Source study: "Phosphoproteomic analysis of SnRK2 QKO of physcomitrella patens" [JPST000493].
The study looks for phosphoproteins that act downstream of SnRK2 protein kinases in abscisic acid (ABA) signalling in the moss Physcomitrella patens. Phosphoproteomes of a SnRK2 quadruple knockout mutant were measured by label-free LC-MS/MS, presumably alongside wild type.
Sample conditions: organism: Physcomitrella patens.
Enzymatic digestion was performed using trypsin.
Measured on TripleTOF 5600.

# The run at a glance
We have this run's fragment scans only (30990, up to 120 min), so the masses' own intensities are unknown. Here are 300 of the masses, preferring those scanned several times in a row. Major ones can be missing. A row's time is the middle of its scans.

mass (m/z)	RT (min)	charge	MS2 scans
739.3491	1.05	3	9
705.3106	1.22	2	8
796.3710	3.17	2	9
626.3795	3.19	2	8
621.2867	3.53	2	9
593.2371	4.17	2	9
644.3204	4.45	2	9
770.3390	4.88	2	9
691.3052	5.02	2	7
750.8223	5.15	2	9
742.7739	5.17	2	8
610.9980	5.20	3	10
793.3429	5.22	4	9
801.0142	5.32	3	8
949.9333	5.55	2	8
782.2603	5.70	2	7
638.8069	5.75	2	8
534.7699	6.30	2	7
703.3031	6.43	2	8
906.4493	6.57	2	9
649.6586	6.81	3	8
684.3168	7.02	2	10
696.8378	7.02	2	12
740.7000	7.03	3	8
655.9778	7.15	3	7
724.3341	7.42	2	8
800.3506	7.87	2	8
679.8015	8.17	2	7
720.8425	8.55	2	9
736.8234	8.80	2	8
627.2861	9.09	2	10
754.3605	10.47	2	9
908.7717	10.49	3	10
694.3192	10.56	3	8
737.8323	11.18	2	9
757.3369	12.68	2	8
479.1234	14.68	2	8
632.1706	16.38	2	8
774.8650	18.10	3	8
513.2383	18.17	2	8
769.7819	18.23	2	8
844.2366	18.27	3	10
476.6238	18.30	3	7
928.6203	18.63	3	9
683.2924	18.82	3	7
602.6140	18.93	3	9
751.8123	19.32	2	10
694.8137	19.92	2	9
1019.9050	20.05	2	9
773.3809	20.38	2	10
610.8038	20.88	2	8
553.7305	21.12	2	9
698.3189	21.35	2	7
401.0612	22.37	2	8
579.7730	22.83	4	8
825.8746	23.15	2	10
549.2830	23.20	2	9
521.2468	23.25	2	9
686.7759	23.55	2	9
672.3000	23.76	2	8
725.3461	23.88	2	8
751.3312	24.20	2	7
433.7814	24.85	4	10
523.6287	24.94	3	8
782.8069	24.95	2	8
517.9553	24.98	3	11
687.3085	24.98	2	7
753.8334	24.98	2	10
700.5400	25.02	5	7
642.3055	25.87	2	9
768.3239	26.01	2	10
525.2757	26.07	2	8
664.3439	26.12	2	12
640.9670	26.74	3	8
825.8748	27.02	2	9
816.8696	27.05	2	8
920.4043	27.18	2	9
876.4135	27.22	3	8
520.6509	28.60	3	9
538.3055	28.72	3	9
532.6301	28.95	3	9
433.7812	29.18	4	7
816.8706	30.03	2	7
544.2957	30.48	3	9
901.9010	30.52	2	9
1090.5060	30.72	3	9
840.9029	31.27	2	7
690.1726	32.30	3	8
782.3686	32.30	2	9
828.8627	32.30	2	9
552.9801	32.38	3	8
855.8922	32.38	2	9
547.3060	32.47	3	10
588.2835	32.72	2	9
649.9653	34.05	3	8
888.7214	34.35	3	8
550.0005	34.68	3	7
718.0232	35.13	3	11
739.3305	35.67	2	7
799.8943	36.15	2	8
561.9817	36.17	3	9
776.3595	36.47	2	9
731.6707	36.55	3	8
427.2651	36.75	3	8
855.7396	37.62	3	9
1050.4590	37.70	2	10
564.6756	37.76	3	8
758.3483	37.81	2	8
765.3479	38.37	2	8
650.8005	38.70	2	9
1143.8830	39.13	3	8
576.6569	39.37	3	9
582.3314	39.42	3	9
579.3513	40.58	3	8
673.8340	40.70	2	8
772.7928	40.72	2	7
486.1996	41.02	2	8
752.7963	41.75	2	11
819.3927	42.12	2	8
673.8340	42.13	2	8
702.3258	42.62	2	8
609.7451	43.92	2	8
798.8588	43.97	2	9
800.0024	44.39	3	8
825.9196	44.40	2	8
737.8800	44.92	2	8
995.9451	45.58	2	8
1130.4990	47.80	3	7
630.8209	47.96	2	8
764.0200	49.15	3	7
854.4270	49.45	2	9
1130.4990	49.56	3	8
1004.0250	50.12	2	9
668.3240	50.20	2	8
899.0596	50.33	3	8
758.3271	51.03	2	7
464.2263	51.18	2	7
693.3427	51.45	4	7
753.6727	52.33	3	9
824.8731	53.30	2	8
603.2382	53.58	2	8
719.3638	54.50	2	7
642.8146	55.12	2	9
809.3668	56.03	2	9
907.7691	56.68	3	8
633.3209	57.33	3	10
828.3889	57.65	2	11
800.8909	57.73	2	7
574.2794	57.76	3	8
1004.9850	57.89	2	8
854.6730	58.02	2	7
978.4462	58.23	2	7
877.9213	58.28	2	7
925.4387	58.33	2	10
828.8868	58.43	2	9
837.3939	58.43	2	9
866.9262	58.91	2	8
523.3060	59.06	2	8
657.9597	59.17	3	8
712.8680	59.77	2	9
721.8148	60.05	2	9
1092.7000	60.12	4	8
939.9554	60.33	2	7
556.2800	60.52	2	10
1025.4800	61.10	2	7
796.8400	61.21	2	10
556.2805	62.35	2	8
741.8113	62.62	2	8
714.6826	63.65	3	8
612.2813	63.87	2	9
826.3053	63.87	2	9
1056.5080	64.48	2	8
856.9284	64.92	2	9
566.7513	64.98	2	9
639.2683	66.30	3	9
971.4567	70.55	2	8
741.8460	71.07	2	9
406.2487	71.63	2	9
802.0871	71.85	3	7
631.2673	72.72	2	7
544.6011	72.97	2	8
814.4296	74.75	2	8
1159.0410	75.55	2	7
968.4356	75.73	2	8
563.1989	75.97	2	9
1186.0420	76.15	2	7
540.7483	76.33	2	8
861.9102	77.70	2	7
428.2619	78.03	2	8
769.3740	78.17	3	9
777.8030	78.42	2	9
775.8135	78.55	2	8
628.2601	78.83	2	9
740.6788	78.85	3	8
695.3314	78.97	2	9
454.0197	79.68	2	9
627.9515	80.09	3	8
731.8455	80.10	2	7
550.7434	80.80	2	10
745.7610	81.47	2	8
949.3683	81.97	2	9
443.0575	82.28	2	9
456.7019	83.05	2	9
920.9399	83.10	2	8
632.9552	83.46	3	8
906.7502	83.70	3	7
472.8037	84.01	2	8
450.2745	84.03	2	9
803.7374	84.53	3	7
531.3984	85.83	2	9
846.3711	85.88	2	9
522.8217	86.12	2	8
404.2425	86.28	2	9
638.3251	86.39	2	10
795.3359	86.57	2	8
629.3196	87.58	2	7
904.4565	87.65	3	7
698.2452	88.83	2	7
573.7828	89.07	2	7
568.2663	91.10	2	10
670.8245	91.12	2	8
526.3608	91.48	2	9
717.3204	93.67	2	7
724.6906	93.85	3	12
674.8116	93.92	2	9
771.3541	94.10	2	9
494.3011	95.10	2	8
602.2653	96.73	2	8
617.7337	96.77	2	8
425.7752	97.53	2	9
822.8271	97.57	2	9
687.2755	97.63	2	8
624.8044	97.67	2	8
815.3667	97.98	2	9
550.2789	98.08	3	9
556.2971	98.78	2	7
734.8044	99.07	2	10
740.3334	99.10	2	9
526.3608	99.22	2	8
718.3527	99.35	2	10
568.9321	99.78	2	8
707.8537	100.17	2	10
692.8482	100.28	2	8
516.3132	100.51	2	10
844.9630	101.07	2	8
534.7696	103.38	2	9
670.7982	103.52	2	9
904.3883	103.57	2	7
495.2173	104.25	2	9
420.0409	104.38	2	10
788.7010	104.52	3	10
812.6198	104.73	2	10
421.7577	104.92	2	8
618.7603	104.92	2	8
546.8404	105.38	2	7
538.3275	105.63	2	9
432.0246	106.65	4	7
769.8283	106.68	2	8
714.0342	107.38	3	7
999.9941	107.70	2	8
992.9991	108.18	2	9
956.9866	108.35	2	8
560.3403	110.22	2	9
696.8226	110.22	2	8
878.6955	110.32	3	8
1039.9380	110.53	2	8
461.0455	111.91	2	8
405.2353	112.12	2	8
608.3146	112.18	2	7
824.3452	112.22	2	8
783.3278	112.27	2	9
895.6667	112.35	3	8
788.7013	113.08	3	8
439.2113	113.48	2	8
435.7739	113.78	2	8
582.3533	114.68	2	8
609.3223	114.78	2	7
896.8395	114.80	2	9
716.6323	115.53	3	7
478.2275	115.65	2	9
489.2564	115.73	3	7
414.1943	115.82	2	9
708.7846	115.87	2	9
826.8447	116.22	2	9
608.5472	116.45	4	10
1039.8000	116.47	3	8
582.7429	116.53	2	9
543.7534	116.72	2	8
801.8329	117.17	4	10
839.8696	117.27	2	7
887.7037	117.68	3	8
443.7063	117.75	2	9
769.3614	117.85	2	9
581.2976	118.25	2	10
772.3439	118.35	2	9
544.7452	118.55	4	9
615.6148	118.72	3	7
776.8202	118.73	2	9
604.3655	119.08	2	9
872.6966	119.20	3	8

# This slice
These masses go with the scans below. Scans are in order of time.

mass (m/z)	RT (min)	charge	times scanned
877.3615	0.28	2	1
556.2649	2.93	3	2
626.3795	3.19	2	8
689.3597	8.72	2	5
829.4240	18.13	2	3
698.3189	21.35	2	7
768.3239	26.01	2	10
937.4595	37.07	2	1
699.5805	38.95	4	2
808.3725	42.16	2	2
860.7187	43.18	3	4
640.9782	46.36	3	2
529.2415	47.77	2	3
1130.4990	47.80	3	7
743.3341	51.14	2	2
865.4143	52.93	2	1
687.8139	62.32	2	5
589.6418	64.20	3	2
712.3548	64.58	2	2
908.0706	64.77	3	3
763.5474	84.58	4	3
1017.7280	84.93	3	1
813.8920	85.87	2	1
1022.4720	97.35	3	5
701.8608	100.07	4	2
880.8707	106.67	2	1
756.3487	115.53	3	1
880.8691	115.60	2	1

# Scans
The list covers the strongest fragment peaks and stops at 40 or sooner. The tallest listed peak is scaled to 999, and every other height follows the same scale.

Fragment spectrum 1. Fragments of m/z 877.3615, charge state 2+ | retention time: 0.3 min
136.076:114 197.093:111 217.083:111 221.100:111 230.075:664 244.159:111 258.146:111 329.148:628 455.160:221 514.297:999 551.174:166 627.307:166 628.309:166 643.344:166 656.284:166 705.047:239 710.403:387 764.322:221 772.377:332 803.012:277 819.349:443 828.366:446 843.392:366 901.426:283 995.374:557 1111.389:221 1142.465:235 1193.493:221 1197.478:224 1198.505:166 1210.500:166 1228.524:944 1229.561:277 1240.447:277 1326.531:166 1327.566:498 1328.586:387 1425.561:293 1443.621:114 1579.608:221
Peptide: NDVVES(+79.97)EEEEPEIR [99%]
Peaks accounted for: 514.297 (y4) | 1228.524 (y10-98) | 230.075 (b2) | 329.148 (b3) | 828.366 (prec-98^2+) | 772.377 (y6) | 1425.561 (y11) | 901.426 (y7) | 1240.447 (b10) | 1142.465 (b10-98) | 1197.478 (y9) | 1111.389 (b9) | 1579.608 (b13) | 643.344 (y5) | 1326.531 (y10)

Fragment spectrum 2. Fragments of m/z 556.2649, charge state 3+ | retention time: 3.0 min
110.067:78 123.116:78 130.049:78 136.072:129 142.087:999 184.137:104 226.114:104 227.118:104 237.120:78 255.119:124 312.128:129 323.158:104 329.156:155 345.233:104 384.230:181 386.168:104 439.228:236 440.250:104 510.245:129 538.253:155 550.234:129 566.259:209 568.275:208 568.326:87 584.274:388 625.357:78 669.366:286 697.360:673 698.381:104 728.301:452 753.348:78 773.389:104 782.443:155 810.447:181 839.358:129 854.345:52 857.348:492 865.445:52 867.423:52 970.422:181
Peptide: RGDGPTLIEC(+57.02)ETYR [99%]
Peaks accounted for: 697.360 (b7) | 857.348 (y6) | 728.301 (y5) | 584.274 (b6) | 669.366 (a7) | 439.228 (y3) | 566.259 (b6-18) | 568.275 (y4) | 810.447 (b8) | 970.422 (y7) | 329.156 (b3) | 312.128 (b3-17)

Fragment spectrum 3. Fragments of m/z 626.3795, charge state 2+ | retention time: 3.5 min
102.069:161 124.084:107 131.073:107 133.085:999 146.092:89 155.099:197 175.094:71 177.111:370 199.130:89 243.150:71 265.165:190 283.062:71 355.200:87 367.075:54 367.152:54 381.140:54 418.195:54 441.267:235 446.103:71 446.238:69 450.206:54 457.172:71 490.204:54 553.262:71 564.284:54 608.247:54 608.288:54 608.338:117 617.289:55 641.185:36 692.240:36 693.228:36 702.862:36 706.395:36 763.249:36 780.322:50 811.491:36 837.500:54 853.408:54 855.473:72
Peptide: unidentified

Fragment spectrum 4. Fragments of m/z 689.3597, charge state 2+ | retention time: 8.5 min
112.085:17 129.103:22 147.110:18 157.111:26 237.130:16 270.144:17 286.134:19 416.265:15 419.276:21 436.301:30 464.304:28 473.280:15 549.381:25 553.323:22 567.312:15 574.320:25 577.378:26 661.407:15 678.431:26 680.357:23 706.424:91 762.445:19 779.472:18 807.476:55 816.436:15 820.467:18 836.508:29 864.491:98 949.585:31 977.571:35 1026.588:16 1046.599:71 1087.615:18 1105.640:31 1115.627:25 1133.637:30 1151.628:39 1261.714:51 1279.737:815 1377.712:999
Peptide: RPPILETGLS(+79.97)SK [70%]; alternatively RPPILETGLSS(+79.97)K [30%]
Positional isomers that this scan does not fully resolve.
Peaks accounted for, taking the likeliest candidate: 1377.712 (prec) | 864.491 (b8) | 706.424 (b6) | 1046.599 (b10-98) | 807.476 (b7) | 977.571 (b9) | 949.585 (a9) | 436.301 (a4) | 1133.637 (b11-98) | 464.304 (b4) | 577.378 (b5) | 678.431 (a6) | 574.320 (y6-98) | 680.357 (prec-18^2+) | 129.103 (y1-18) | 779.472 (a7) | 112.085 (immonium R-17) | 237.130 (b2-17) | 1026.588 (y10-98) | 473.280 (y5-98) | 567.312 (b11-98^2+) | 816.436 (y8-98)

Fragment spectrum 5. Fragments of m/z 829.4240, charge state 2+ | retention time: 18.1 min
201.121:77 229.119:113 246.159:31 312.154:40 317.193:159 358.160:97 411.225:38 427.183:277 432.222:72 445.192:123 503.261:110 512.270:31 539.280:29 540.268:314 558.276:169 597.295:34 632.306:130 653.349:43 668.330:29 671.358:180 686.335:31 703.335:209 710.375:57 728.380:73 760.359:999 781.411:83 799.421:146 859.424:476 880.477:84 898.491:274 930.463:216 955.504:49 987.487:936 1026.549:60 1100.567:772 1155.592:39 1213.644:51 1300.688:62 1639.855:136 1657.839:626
Peptide: DIESILGAVGAEADAAR [99%]
Peaks accounted for: 760.359 (y8) | 987.487 (y11) | 1100.567 (y12) | 1657.839 (prec) | 859.424 (y9) | 540.268 (b5-18) | 427.183 (b4-18) | 898.491 (b9) | 930.463 (y10) | 703.335 (y7) | 671.358 (b6) | 558.276 (b5) | 317.193 (y3) | 799.421 (b8) | 632.306 (y6) | 445.192 (b4) | 229.119 (b2) | 503.261 (y5) | 358.160 (b3) | 880.477 (b9-18) | 781.411 (b8-18) | 201.121 (a2) | 728.380 (b7) | 432.222 (y4) | 1300.688 (y14) | 1026.549 (b11) | 710.375 (b7-18) | 1213.644 (y13) | 955.504 (b10) | 653.349 (b6-18) | 1155.592 (b12) | 246.159 (y2)

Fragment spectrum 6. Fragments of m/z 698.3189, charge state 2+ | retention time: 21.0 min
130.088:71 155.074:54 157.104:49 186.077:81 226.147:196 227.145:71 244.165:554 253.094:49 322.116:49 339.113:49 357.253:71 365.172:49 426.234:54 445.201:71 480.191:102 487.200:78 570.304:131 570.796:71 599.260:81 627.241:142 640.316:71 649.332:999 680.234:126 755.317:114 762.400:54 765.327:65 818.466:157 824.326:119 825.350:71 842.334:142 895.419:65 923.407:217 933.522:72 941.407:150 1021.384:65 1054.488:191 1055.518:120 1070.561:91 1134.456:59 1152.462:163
Peptide: TGS(+79.97)HDFQSVLPK [65%]; alternatively T(+79.97)GSHDFQSVLPK [30%]
Positional isomers that this scan does not fully resolve.
Peaks accounted for, taking the likeliest candidate: 649.332 (prec-98^2+) | 244.165 (y2) | 1054.488 (b10-98) | 1152.462 (b10) | 818.466 (y7) | 941.407 (b9-98) | 627.241 (b6-98) | 842.334 (b8-98) | 570.304 (y10-98^2+) | 755.317 (b7-98) | 480.191 (b5-98) | 1070.561 (y9) | 933.522 (y8) | 130.088 (y1-17) | 357.253 (y3) | 1021.384 (b9-18) | 1134.456 (b10-18) | 253.094 (internal HD)

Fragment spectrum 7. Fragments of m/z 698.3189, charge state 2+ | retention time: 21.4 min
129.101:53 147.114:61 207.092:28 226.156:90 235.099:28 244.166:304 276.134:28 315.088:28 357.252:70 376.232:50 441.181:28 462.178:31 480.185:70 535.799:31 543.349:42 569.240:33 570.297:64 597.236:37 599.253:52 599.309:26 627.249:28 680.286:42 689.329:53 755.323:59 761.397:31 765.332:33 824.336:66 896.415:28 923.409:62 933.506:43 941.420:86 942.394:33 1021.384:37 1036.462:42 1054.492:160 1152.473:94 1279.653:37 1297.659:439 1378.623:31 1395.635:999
Peptide: TGS(+79.97)HDFQSVLPK [90%]; alternatively T(+79.97)GSHDFQSVLPK [5%]
Positional isomers that this scan does not fully resolve.
Peaks accounted for, taking the likeliest candidate: 1395.635 (prec) | 244.166 (y2) | 1054.492 (b10-98) | 1152.473 (b10) | 226.156 (y2-18) | 941.420 (b9-98) | 357.252 (y3) | 480.185 (b5-98) | 570.297 (y10-98^2+) | 147.114 (y1) | 755.323 (b7-98) | 129.101 (y1-18) | 933.506 (y8) | 543.349 (y5) | 1021.384 (b9-18) | 627.249 (b6-98)

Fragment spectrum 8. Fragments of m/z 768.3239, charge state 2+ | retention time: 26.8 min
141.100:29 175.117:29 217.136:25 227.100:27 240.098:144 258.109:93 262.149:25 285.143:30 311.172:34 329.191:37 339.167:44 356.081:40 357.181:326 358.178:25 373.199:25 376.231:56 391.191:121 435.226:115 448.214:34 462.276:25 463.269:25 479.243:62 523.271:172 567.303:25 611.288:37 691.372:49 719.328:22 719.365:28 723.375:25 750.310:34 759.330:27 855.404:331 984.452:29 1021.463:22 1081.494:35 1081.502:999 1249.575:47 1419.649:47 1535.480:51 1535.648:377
Peptide: STS(+79.97)VPEPFYGESR [85%]; alternatively S(+79.97)TSVPEPFYGESR [10%]
Positional isomers that this scan does not fully resolve.
Peaks accounted for, taking the likeliest candidate: 1535.648 (prec) | 855.404 (y7) | 357.181 (b4-98) | 391.191 (y3) | 258.109 (b3-98) | 1249.575 (y11-98) | 356.081 (b3) | 611.288 (y5) | 1081.494 (y9) | 448.214 (y4) | 984.452 (y8) | 175.117 (y1) | 759.330 (prec-18^2+) | 262.149 (y2) | 719.328 (prec-98^2+)

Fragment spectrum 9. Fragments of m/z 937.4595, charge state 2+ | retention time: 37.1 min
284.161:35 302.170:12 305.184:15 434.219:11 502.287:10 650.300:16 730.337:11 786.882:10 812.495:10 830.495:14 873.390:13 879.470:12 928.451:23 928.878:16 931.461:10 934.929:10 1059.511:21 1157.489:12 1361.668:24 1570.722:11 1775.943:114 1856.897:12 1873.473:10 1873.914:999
Peptide: TSLISSKLS(+79.97)NLSEESAK [95%]
Peaks accounted for: 1873.914 (prec) | 284.161 (b3-18) | 1361.668 (y13-98) | 928.451 (prec-18^2+) | 1059.511 (y10-98) | 650.300 (y6) | 305.184 (y3) | 830.495 (b8) | 1157.489 (y10) | 302.170 (b3) | 434.219 (y4) | 730.337 (y13^2+) | 502.287 (b5) | 786.882 (y14^2+) | 812.495 (b8-18)

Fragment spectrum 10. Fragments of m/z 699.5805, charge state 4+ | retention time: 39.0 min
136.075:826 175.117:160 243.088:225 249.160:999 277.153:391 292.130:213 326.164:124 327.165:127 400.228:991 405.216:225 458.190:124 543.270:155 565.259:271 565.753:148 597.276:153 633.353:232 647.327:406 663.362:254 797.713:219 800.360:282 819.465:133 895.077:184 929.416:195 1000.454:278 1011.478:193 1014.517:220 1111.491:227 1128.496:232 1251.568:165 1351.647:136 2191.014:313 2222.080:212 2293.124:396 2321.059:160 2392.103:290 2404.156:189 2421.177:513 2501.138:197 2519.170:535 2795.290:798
Peptide: LYQAEWRPASSDVYPDRPPS(+79.97)PGAR [90%]
Peaks accounted for: 249.160 (a2) | 400.228 (y4) | 136.075 (immonium Y) | 2795.290 (prec) | 2519.170 (y22) | 2421.177 (y22-98) | 647.327 (y12-98^2+) | 2293.124 (y21-98) | 277.153 (b2) | 2191.014 (y19) | 565.259 (y10^2+) | 663.362 (y7-98) | 1111.491 (y10-18) | 405.216 (b3) | 797.713 (y21^3+) | 292.130 (internal YQ) | 2222.080 (y20-98) | 2501.138 (y22-18) | 1251.568 (y22-17^2+) | 175.117 (y1) | 543.270 (internal AEWR) | 819.465 (y8-98) | 458.190 (internal PASSD)

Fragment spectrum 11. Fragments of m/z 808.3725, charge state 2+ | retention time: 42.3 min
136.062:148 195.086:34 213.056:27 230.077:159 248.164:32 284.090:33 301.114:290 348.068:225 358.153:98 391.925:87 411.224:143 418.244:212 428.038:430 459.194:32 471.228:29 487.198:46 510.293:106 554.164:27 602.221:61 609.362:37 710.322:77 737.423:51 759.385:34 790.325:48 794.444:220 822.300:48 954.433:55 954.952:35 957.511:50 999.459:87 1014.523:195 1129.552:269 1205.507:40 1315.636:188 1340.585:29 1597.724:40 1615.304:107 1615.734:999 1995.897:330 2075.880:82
Peptide: NDAWDGYGGAVVYTK [99%]
Peaks accounted for: 1615.734 (prec) | 301.114 (b3) | 1129.552 (y11) | 794.444 (y8) | 1014.523 (y10) | 1315.636 (y12) | 230.077 (b2) | 411.224 (y3) | 510.293 (y4) | 602.221 (b5) | 737.423 (y7) | 957.511 (y9) | 822.300 (b7) | 487.198 (b4) | 1205.507 (b12) | 609.362 (y5) | 284.090 (b3-17) | 248.164 (y2)

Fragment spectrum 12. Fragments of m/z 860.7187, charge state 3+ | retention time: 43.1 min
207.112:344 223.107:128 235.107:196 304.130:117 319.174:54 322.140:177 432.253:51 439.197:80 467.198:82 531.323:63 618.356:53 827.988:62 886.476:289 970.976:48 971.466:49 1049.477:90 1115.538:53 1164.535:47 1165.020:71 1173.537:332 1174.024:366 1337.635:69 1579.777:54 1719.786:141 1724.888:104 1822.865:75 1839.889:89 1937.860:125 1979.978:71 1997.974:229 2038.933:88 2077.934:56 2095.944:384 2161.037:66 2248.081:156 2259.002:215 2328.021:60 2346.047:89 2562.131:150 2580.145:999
Peptide: SFSYGTDNELEAGRS(+79.97)PGNSVLGSR [98%]
Peaks accounted for: 2580.145 (prec) | 2095.944 (y20) | 207.112 (a2) | 1173.537 (y22^2+) | 886.476 (y9) | 1997.974 (y20-98) | 2259.002 (y21) | 235.107 (b2) | 322.140 (b3) | 2248.081 (y22-98) | 1937.860 (y18) | 304.130 (b3-18) | 1724.888 (y17-98) | 1839.889 (y18-98) | 2346.047 (y22) | 2038.933 (y19) | 467.198 (b4-18) | 1822.865 (y17) | 1165.020 (y22-17^2+) | 1337.635 (y13) | 2161.037 (y21-98) | 531.323 (y5) | 2328.021 (y22-18) | 2077.934 (y20-18) | 1579.777 (y15) | 319.174 (y3) | 618.356 (y6) | 432.253 (y4) | 970.976 (y19-98^2+) | 1164.535 (y22-18^2+)

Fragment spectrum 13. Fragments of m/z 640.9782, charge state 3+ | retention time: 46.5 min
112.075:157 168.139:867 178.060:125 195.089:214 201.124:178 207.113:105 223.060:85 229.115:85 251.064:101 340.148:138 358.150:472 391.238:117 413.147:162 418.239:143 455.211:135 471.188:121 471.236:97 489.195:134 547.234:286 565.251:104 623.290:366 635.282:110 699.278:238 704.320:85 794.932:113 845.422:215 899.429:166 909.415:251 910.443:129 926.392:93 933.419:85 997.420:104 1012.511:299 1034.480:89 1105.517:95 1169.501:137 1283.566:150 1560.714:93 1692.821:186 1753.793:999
Peptide: DLSLVH(+15.99)SMIPLGSC(+57.02)TM(+15.99)K [40%]
Peaks accounted for: 1012.511 (b9) | 909.415 (y8) | 699.278 (y6) | 845.422 (y8-64) | 1692.821 (y15) | 201.124 (a2) | 899.429 (b8) | 455.211 (y8^2+) | 635.282 (y6-64) | 229.115 (b2)

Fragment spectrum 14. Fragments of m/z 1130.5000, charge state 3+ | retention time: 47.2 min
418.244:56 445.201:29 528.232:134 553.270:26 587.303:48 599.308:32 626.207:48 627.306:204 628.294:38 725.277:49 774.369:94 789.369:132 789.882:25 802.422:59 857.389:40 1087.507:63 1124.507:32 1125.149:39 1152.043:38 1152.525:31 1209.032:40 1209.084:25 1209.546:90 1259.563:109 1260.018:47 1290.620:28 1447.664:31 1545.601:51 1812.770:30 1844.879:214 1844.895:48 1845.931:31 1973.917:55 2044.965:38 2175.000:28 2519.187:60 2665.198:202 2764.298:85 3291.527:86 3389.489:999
Peptide: SLS(+79.97)EEVFTNEEAEPAVGTENASTDSKPDEVK [50%]; alternatively S(+79.97)LSEEVFTNEEAEPAVGTENASTDSKPDEVK [40%]
Positional isomers that this scan does not fully resolve.
Peaks accounted for, taking the likeliest candidate: 3389.489 (prec) | 627.306 (b6-98) | 2665.198 (y25) | 528.232 (b5-98) | 789.369 (y15^2+) | 1259.563 (y24^2+) | 774.369 (b7-98) | 2764.298 (y26) | 1087.507 (y21^2+) | 802.422 (y7) | 1973.917 (y19) | 1545.601 (b13) | 725.277 (b6) | 587.303 (y5) | 1844.895 (y18) | 626.207 (b5) | 1209.032 (y23^2+) | 1152.043 (y22^2+) | 2044.965 (y20) | 1124.507 (prec-18^3+) | 1812.770 (b16) | 1290.620 (y12) | 553.270 (y10^2+)

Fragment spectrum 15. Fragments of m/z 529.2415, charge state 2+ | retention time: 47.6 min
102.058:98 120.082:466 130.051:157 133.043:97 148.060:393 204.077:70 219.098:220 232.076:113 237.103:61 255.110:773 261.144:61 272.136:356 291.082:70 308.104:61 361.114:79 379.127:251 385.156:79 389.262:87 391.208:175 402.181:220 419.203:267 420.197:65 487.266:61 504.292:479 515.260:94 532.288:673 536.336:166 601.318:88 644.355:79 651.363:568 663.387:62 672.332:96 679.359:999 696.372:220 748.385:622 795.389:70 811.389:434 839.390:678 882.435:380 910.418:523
Peptide: DRFLFC(+57.02)AE [99%]
Peaks accounted for: 679.359 (b5) | 255.110 (b2-17) | 839.390 (b6) | 532.288 (b4) | 651.363 (a5) | 910.418 (b7) | 504.292 (a4) | 120.082 (immonium F) | 811.389 (a6) | 148.060 (y1) | 882.435 (a7) | 272.136 (b2) | 419.203 (b3) | 379.127 (y3) | 219.098 (y2) | 402.181 (b3-17) | 391.208 (a3) | 130.051 (y1-18) | 232.076 (internal C(+57.02)A) | 133.043 (immonium C(cam)) | 515.260 (b4-17) | 361.114 (y3-18) | 420.197 (b6^2+) | 308.104 (internal FC(+57.02))

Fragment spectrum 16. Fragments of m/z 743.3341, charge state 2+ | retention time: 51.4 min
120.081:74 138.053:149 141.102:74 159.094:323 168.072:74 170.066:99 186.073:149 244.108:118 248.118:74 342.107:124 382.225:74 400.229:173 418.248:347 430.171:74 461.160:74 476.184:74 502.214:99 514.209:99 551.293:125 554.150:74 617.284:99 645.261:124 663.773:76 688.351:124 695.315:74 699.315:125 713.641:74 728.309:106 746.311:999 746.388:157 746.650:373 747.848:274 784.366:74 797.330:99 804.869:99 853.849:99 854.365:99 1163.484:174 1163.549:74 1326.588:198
Peptide: not identified

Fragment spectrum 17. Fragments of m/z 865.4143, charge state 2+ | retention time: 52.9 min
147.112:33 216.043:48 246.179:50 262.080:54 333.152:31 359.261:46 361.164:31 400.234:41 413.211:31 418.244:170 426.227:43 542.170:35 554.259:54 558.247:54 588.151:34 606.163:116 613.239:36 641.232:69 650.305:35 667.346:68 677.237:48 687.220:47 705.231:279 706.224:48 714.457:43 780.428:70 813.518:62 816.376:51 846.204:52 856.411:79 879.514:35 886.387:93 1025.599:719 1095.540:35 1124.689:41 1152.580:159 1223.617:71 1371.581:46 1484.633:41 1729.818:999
Peptide: Y(+79.97)TGGM(+15.99)VPDVNQIIVK [95%]
Peaks accounted for: 1729.818 (prec) | 1025.599 (y9) | 705.231 (b6) | 606.163 (b5) | 856.411 (prec-18^2+) | 641.232 (b6-64) | 813.518 (y7) | 554.259 (internal PDVNQ) | 246.179 (y2) | 216.043 (a1) | 677.237 (a6) | 687.220 (b6-18) | 359.261 (y3) | 1371.581 (b12) | 714.457 (y6) | 1124.689 (y10) | 1484.633 (b13) | 588.151 (b5-18) | 147.112 (y1)

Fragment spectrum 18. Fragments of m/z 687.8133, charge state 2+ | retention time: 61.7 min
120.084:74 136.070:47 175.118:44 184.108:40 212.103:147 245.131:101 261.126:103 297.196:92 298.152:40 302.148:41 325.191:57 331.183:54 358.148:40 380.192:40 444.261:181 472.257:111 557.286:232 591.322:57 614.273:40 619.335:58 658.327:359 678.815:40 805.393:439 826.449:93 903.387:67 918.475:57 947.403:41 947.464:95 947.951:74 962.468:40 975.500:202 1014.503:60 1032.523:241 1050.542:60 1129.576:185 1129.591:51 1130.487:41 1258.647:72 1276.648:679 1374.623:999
Peptide: FPGGLFTGGQAS(+79.97)R [95%]
Peaks accounted for: 805.393 (y8-98) | 658.327 (y7-98) | 1032.523 (y11-98) | 557.286 (y6-98) | 975.500 (y10-98) | 1129.576 (y12-98) | 444.261 (a5) | 212.103 (internal PGG) | 472.257 (b5) | 245.131 (b2) | 903.387 (y8) | 619.335 (b6) | 591.322 (a6) | 918.475 (y9-98) | 175.118 (y1) | 1130.487 (y11) | 302.148 (b3) | 614.273 (y12^2+) | 678.815 (prec-18^2+) | 962.468 (b10)

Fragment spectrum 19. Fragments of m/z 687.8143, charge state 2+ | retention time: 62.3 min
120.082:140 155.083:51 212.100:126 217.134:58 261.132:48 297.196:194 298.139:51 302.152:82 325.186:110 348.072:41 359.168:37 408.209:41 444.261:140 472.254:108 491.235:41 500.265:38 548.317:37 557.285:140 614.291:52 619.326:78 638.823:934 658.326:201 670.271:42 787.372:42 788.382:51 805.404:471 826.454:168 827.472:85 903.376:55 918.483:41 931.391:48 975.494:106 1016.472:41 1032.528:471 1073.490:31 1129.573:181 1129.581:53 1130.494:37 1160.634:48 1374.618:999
The same precursor as scan 18. The peaks in common include that scan's b3, b5, b6, y8 and y11.
Peptide: FPGGLFTGGQAS(+79.97)R [98%]
Peaks accounted for: 1374.618 (prec) | 638.823 (prec-98^2+) | 805.404 (y8-98) | 1032.528 (y11-98) | 658.326 (y7-98) | 1129.573 (y12-98) | 557.285 (y6-98) | 120.082 (immonium F) | 444.261 (a5) | 325.186 (internal PGGL) | 472.254 (b5) | 975.494 (y10-98) | 302.152 (b3) | 619.326 (b6) | 217.134 (a2) | 903.376 (y8) | 614.291 (y12^2+) | 155.083 (internal PG) | 918.483 (y9-98) | 1016.472 (y9) | 500.265 (y5-98) | 359.168 (b4) | 1130.494 (y11) | 1073.490 (y10)

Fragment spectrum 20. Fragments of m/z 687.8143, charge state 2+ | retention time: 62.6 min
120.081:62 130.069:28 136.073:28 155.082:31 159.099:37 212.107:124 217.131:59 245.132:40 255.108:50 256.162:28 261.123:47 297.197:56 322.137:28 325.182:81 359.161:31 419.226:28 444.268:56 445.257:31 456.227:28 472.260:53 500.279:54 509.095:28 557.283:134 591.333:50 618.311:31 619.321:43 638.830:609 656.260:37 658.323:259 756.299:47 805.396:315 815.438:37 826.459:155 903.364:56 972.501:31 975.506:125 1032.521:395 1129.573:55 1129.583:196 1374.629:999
Same precursor as scan 19 and at about the same time. The peaks in common include scan 19's b5, b6 and y8.
Peptide: FPGGLFTGGQAS(+79.97)R [95%]
Peaks accounted for: 638.830 (prec-98^2+) | 1032.521 (y11-98) | 805.396 (y8-98) | 658.323 (y7-98) | 557.283 (y6-98) | 975.506 (y10-98) | 120.081 (immonium F) | 217.131 (a2) | 903.364 (y8) | 1129.573 (y12-98) | 472.260 (b5) | 756.299 (y7) | 619.321 (b6) | 245.132 (b2) | 155.082 (internal PG) | 419.226 (internal GLFT)

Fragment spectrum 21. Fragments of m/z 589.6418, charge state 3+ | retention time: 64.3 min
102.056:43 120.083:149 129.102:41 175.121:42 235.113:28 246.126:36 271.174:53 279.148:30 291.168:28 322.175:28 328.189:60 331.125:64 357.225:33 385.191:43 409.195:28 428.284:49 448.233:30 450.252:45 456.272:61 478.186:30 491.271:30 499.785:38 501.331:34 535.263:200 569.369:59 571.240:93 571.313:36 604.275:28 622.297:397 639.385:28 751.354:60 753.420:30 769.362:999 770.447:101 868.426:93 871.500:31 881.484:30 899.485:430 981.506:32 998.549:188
Peptide: KLDVISNEVFSSC(+57.02)LR [99%]
Peaks accounted for: 769.362 (y6) | 899.485 (b8) | 622.297 (y5) | 535.263 (y4) | 998.549 (b9) | 120.083 (immonium F) | 770.447 (b7) | 868.426 (y7) | 331.125 (internal SNE) | 328.189 (internal LDV) | 751.354 (y6-18) | 569.369 (b5) | 271.174 (y2-17) | 450.252 (b8^2+) | 102.056 (immonium E) | 385.191 (y6^2+) | 175.121 (y1) | 499.785 (b9^2+) | 981.506 (b9-17) | 448.233 (y3) | 753.420 (b7-17) | 491.271 (b9-17^2+) | 881.484 (b8-18) | 604.275 (y5-18)

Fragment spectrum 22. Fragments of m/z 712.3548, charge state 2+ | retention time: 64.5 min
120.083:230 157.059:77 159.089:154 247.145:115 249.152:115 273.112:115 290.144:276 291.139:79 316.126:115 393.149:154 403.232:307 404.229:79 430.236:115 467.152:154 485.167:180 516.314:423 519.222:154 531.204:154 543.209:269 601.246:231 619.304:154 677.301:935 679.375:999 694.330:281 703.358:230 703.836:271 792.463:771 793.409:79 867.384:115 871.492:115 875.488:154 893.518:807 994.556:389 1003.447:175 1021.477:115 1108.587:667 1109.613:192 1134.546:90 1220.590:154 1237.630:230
Peptide: DAENTTLYILDR [99%]
Peaks accounted for: 679.375 (y5) | 893.518 (y7) | 792.463 (y6) | 1108.587 (y9) | 516.314 (y4) | 994.556 (y8) | 403.232 (y3) | 290.144 (y2) | 703.836 (prec-17^2+) | 703.358 (prec-18^2+) | 1237.630 (y10) | 531.204 (b5) | 875.488 (y7-18) | 1021.477 (b9) | 1134.546 (b10)

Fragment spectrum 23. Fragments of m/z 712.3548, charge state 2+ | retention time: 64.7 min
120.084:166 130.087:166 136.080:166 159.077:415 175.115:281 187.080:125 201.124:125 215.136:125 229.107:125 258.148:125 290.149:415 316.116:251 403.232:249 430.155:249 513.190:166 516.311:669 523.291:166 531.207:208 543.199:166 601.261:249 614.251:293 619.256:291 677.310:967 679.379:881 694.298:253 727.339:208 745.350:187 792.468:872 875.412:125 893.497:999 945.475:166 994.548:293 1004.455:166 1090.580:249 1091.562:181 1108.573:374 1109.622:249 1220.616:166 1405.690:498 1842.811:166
Same precursor as scan 22 and at about the same time. Shared peaks include scan 22's b5, y2, y3, y4, y5, y6, y7 and y8.
Peptide: DAENTTLYILDR [99%]
Peaks accounted for: 893.497 (y7) | 679.379 (y5) | 792.468 (y6) | 516.311 (y4) | 290.149 (y2) | 159.077 (a2) | 994.548 (y8) | 614.251 (b6-18) | 316.116 (b3) | 403.232 (y3) | 430.155 (b4) | 1090.580 (y9-18) | 531.207 (b5) | 727.339 (b7-18) | 745.350 (b7) | 1091.562 (y9-17) | 513.190 (b5-18) | 1004.455 (b9-17) | 1220.616 (y10-17)

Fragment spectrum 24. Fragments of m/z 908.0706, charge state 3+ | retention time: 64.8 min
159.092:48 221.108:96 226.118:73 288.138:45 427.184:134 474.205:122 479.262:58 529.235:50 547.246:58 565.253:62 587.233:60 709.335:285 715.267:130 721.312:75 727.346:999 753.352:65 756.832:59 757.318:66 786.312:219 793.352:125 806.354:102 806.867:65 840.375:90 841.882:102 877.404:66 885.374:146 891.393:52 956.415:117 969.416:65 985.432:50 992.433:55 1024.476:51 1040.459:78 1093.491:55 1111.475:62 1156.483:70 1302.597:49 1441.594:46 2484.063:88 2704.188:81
Peptide: M(+15.99)TPQPGVPAEEC(+57.02)GAAVAAESSTGTWTT [90%]
Peaks accounted for: 727.346 (b7) | 709.335 (b7-18) | 427.184 (internal PAEE) | 474.205 (b4) | 840.375 (y8) | 2484.063 (b25-18) | 1040.459 (y10) | 226.118 (internal PQ) | 753.352 (y7) | 969.416 (y9) | 1111.475 (y11) | 565.253 (y5) | 547.246 (y5-18) | 479.262 (internal PQPGV) | 1093.491 (y11-18) | 1024.476 (b10) | 159.092 (immonium W) | 1441.594 (b14)

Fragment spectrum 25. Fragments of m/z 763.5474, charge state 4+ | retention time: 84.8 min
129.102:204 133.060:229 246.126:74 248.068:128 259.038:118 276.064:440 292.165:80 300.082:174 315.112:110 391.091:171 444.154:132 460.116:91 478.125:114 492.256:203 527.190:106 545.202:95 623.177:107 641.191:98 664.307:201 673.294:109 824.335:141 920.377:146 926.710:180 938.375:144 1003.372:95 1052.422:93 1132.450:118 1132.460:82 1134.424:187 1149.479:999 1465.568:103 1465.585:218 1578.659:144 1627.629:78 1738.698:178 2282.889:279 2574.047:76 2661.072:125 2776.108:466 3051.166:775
Peptide: DC(+57.02)DSYKPGC(+57.02)ETC(+57.02)ISNDPNNC(+57.02)GDC(+57.02)GKK [99%]
Peaks accounted for: 1149.479 (y10) | 3051.166 (prec) | 2776.108 (y24) | 276.064 (b2) | 2282.889 (y20) | 1465.585 (y13) | 129.102 (y1-18) | 492.256 (y4) | 664.307 (y6) | 1738.698 (y15) | 391.091 (b3) | 920.377 (y16^2+) | 1578.659 (y14) | 938.375 (y8) | 824.335 (y7) | 444.154 (internal PGC(+57.02)E) | 248.068 (a2) | 2661.072 (y23) | 1132.450 (y10-17) | 478.125 (b4) | 315.112 (internal PGC(+57.02)) | 623.177 (b5-18) | 641.191 (b5) | 545.202 (internal PGC(+57.02)ET) | 1052.422 (y9) | 460.116 (b4-18) | 292.165 (internal YK) | 2574.047 (y22)

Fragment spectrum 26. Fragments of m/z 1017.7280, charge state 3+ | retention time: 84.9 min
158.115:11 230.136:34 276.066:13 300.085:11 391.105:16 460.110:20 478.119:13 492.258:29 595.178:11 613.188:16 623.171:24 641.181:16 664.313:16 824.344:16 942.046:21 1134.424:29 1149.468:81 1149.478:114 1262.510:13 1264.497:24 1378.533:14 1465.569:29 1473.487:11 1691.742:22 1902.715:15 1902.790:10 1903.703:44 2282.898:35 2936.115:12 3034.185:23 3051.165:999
The same neutral mass as scan 25, in a different charge state and at about the same time. The peaks in common include scan 25's b4, b5, y4, y6, y7, y10, y13 and y20.
Peptide: DC(+57.02)DSYKPGC(+57.02)ETC(+57.02)ISNDPNNC(+57.02)GDC(+57.02)GKK [99%]
Peaks accounted for: 3051.165 (prec) | 1149.478 (y10) | 2282.898 (y20) | 1465.569 (y13) | 492.258 (y4) | 1264.497 (y11) | 623.171 (b5-18) | 460.110 (b4-18) | 641.181 (b5) | 824.344 (y7) | 613.188 (a5) | 664.313 (y6) | 1902.715 (b16) | 1378.533 (y12) | 478.119 (b4) | 276.066 (b2) | 2936.115 (y25) | 1473.487 (b12)

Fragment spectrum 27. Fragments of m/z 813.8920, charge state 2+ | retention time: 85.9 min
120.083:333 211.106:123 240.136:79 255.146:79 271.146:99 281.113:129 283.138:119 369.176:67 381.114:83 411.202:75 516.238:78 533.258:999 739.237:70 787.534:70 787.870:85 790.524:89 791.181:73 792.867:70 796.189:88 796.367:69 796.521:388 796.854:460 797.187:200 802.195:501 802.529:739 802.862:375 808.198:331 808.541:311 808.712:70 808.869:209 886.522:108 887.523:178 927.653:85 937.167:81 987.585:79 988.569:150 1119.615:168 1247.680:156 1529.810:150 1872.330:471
Peptide: S(+79.97)NVQMTPELLSSIK [90%]
Peaks accounted for: 283.138 (b3-98) | 886.522 (y8) | 381.114 (b3) | 987.585 (y9) | 411.202 (b4-98)

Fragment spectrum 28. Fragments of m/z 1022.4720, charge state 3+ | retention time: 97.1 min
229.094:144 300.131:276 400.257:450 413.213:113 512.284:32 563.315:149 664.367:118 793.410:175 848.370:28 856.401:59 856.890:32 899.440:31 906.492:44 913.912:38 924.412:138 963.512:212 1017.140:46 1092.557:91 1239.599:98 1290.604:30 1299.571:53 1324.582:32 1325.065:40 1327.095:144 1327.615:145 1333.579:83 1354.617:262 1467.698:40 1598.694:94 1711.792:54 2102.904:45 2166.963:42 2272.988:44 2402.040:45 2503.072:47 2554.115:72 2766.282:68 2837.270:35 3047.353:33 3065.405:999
Peptide: NNAIVC(+57.02)NIGHFDNEIDM(+15.99)EGLETYPGVK [99%]
Peaks accounted for: 3065.405 (prec) | 400.257 (y4) | 300.131 (b3) | 1354.617 (y12) | 963.512 (y9) | 793.410 (y7) | 563.315 (y5) | 229.094 (b2) | 1327.095 (y23^2+) | 664.367 (y6) | 413.213 (b4) | 1239.599 (y11) | 1598.694 (b14) | 1092.557 (y10) | 1333.579 (b23^2+) | 2554.115 (y22) | 2766.282 (y24) | 856.401 (b15^2+) | 1711.792 (b15) | 2503.072 (b22) | 2402.040 (b21) | 2102.904 (b18) | 2272.988 (b20) | 906.492 (y8) | 2166.963 (y19) | 1467.698 (y13) | 1325.065 (b23-17^2+) | 913.912 (b16^2+) | 2837.270 (y25) | 512.284 (b5) | 1324.582 (b23-18^2+) | 899.440 (b8)

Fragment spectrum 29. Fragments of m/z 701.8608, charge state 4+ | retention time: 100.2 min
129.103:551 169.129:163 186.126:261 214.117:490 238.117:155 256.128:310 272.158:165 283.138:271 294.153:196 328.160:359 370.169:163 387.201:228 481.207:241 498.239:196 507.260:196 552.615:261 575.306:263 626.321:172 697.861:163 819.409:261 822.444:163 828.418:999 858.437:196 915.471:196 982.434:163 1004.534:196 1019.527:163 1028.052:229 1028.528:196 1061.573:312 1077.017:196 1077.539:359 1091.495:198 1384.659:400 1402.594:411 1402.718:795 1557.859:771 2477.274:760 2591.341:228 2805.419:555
Peptide: GGVNPVKPGTNQPGTLQGGGT(+79.97)RYVGGKK [45%]; alternatively GGVNPVKPGTNQPGT(+79.97)LQGGGTRYVGGKK [10%]
Positional isomers that this scan does not fully resolve.
Peaks accounted for, taking the likeliest candidate: 828.418 (y16^2+) | 1402.718 (prec^2+) | 1557.859 (y16-98) | 2477.274 (y24) | 129.103 (y1-18) | 214.117 (b3) | 328.160 (b4) | 1077.539 (b22^2+) | 1061.573 (y11-98) | 256.128 (internal PGT) | 283.138 (internal QPG) | 575.306 (b12^2+) | 186.126 (a3) | 552.615 (y16^3+) | 819.409 (y16-18^2+) | 1028.052 (y21-98^2+) | 2591.341 (y25) | 1004.534 (b11-17) | 507.260 (b6-17) | 1028.528 (b22-98^2+) | 1077.017 (y21^2+) | 238.117 (internal PGT-18)

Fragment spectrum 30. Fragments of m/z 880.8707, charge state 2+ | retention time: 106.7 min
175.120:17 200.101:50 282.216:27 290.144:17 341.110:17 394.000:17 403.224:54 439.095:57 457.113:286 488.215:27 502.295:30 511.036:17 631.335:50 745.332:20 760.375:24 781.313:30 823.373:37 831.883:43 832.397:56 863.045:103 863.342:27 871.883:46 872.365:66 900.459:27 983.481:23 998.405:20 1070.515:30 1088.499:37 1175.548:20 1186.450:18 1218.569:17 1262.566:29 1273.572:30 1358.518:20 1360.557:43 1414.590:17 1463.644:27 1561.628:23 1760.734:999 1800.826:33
Peptide: AQSNSSSTS(+79.97)AEEVLDR [80%]; alternatively AQSNSSS(+79.97)TSAEEVLDR [10%]; alternatively AQSNSSST(+79.97)SAEEVLDR [5%]
Positional isomers that this scan does not fully resolve.
Peaks accounted for, taking the likeliest candidate: 872.365 (prec-17^2+) | 403.224 (y3) | 631.335 (y5) | 200.101 (b2) | 831.883 (prec-98^2+) | 1360.557 (y12) | 1088.499 (y10-98) | 502.295 (y4) | 781.313 (y14^2+) | 1262.566 (y12-98) | 1463.644 (y14-98) | 488.215 (b5) | 760.375 (y6) | 1561.628 (y14) | 998.405 (y8) | 1175.548 (y11-98) | 1358.518 (b13) | 175.120 (y1) | 290.144 (y2)

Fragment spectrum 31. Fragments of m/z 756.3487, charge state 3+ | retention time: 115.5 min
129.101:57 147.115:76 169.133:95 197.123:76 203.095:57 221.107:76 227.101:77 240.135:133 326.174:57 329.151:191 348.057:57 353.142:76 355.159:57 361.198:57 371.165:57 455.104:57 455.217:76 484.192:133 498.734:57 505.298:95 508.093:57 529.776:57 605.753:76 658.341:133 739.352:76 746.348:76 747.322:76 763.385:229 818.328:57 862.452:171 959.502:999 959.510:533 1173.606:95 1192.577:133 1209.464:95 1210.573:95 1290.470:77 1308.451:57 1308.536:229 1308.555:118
Peptide: EKPEQES(+79.97)SVDVPVEEGTTVK [45%]; alternatively EKPEQESS(+79.97)VDVPVEEGTTVK [40%]
Positional isomers that this scan does not fully resolve.
Peaks accounted for, taking the likeliest candidate: 959.502 (y9) | 763.385 (y7) | 1308.536 (b11) | 862.452 (y8) | 240.135 (b2-18) | 1209.464 (b10) | 505.298 (y5) | 1173.606 (y11) | 1210.573 (b11-98) | 227.101 (internal PE) | 147.115 (y1) | 455.217 (internal PVEE) | 746.348 (y7-17) | 129.101 (y1-18) | 326.174 (internal PVE) | 355.159 (internal PEQ) | 498.734 (b9-98^2+)

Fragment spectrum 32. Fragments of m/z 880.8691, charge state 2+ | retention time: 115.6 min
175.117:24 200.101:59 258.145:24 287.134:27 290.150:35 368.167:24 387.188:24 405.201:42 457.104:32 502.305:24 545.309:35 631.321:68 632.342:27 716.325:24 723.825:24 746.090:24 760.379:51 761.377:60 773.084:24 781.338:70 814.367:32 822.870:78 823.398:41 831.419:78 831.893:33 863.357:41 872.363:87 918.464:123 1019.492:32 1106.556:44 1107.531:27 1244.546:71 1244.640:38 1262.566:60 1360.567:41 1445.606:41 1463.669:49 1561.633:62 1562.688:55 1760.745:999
Peptide: AQSNSS(+79.97)STSAEEVLDR [50%]; alternatively AQSNS(+79.97)SSTSAEEVLDR [25%]; alternatively AQSNSSS(+79.97)TSAEEVLDR [20%]
Positional isomers that this scan does not fully resolve.
Peaks accounted for, taking the likeliest candidate: 918.464 (y8) | 872.363 (prec-17^2+) | 831.419 (y7) | 1561.633 (y14) | 1262.566 (y12-98) | 200.101 (b2) | 760.379 (y6) | 1463.669 (y14-98) | 1360.567 (y12) | 290.150 (y2) | 831.893 (prec-98^2+) | 1019.492 (y9) | 287.134 (b3) | 175.117 (y1) | 502.305 (y4)

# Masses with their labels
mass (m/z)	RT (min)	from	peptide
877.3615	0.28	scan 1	NDVVES(+79.97)EEEEPEIR
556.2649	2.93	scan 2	RGDGPTLIEC(+57.02)ETYR
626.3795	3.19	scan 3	unknown
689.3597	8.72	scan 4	RPPILETGLS(+79.97)SK (site uncertain)
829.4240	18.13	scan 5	DIESILGAVGAEADAAR
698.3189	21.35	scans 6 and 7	TGS(+79.97)HDFQSVLPK (site uncertain)
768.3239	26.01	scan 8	STS(+79.97)VPEPFYGESR (site uncertain)
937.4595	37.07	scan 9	TSLISSKLS(+79.97)NLSEESAK
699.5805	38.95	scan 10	LYQAEWRPASSDVYPDRPPS(+79.97)PGAR
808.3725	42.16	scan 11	NDAWDGYGGAVVYTK
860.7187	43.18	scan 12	SFSYGTDNELEAGRS(+79.97)PGNSVLGSR
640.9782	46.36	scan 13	DLSLVH(+15.99)SMIPLGSC(+57.02)TM(+15.99)K (only a guess)
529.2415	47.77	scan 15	DRFLFC(+57.02)AE
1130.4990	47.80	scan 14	SLS(+79.97)EEVFTNEEAEPAVGTENASTDSKPDEVK (site uncertain)
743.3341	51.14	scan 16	unknown
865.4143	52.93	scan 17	Y(+79.97)TGGM(+15.99)VPDVNQIIVK
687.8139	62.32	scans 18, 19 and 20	FPGGLFTGGQAS(+79.97)R
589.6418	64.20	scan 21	KLDVISNEVFSSC(+57.02)LR
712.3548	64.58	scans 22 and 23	DAENTTLYILDR
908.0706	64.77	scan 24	M(+15.99)TPQPGVPAEEC(+57.02)GAAVAAESSTGTWTT
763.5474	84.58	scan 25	DC(+57.02)DSYKPGC(+57.02)ETC(+57.02)ISNDPNNC(+57.02)GDC(+57.02)GKK
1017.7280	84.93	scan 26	DC(+57.02)DSYKPGC(+57.02)ETC(+57.02)ISNDPNNC(+57.02)GDC(+57.02)GKK
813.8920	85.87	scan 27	S(+79.97)NVQMTPELLSSIK
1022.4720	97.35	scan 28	NNAIVC(+57.02)NIGHFDNEIDM(+15.99)EGLETYPGVK
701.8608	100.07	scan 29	GGVNPVKPGTNQPGTLQGGGT(+79.97)RYVGGKK (only a guess)
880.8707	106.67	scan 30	AQSNSSSTS(+79.97)AEEVLDR (site uncertain)
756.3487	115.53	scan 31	EKPEQES(+79.97)SVDVPVEEGTTVK (site uncertain)
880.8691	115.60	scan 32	AQSNSS(+79.97)STSAEEVLDR (site uncertain)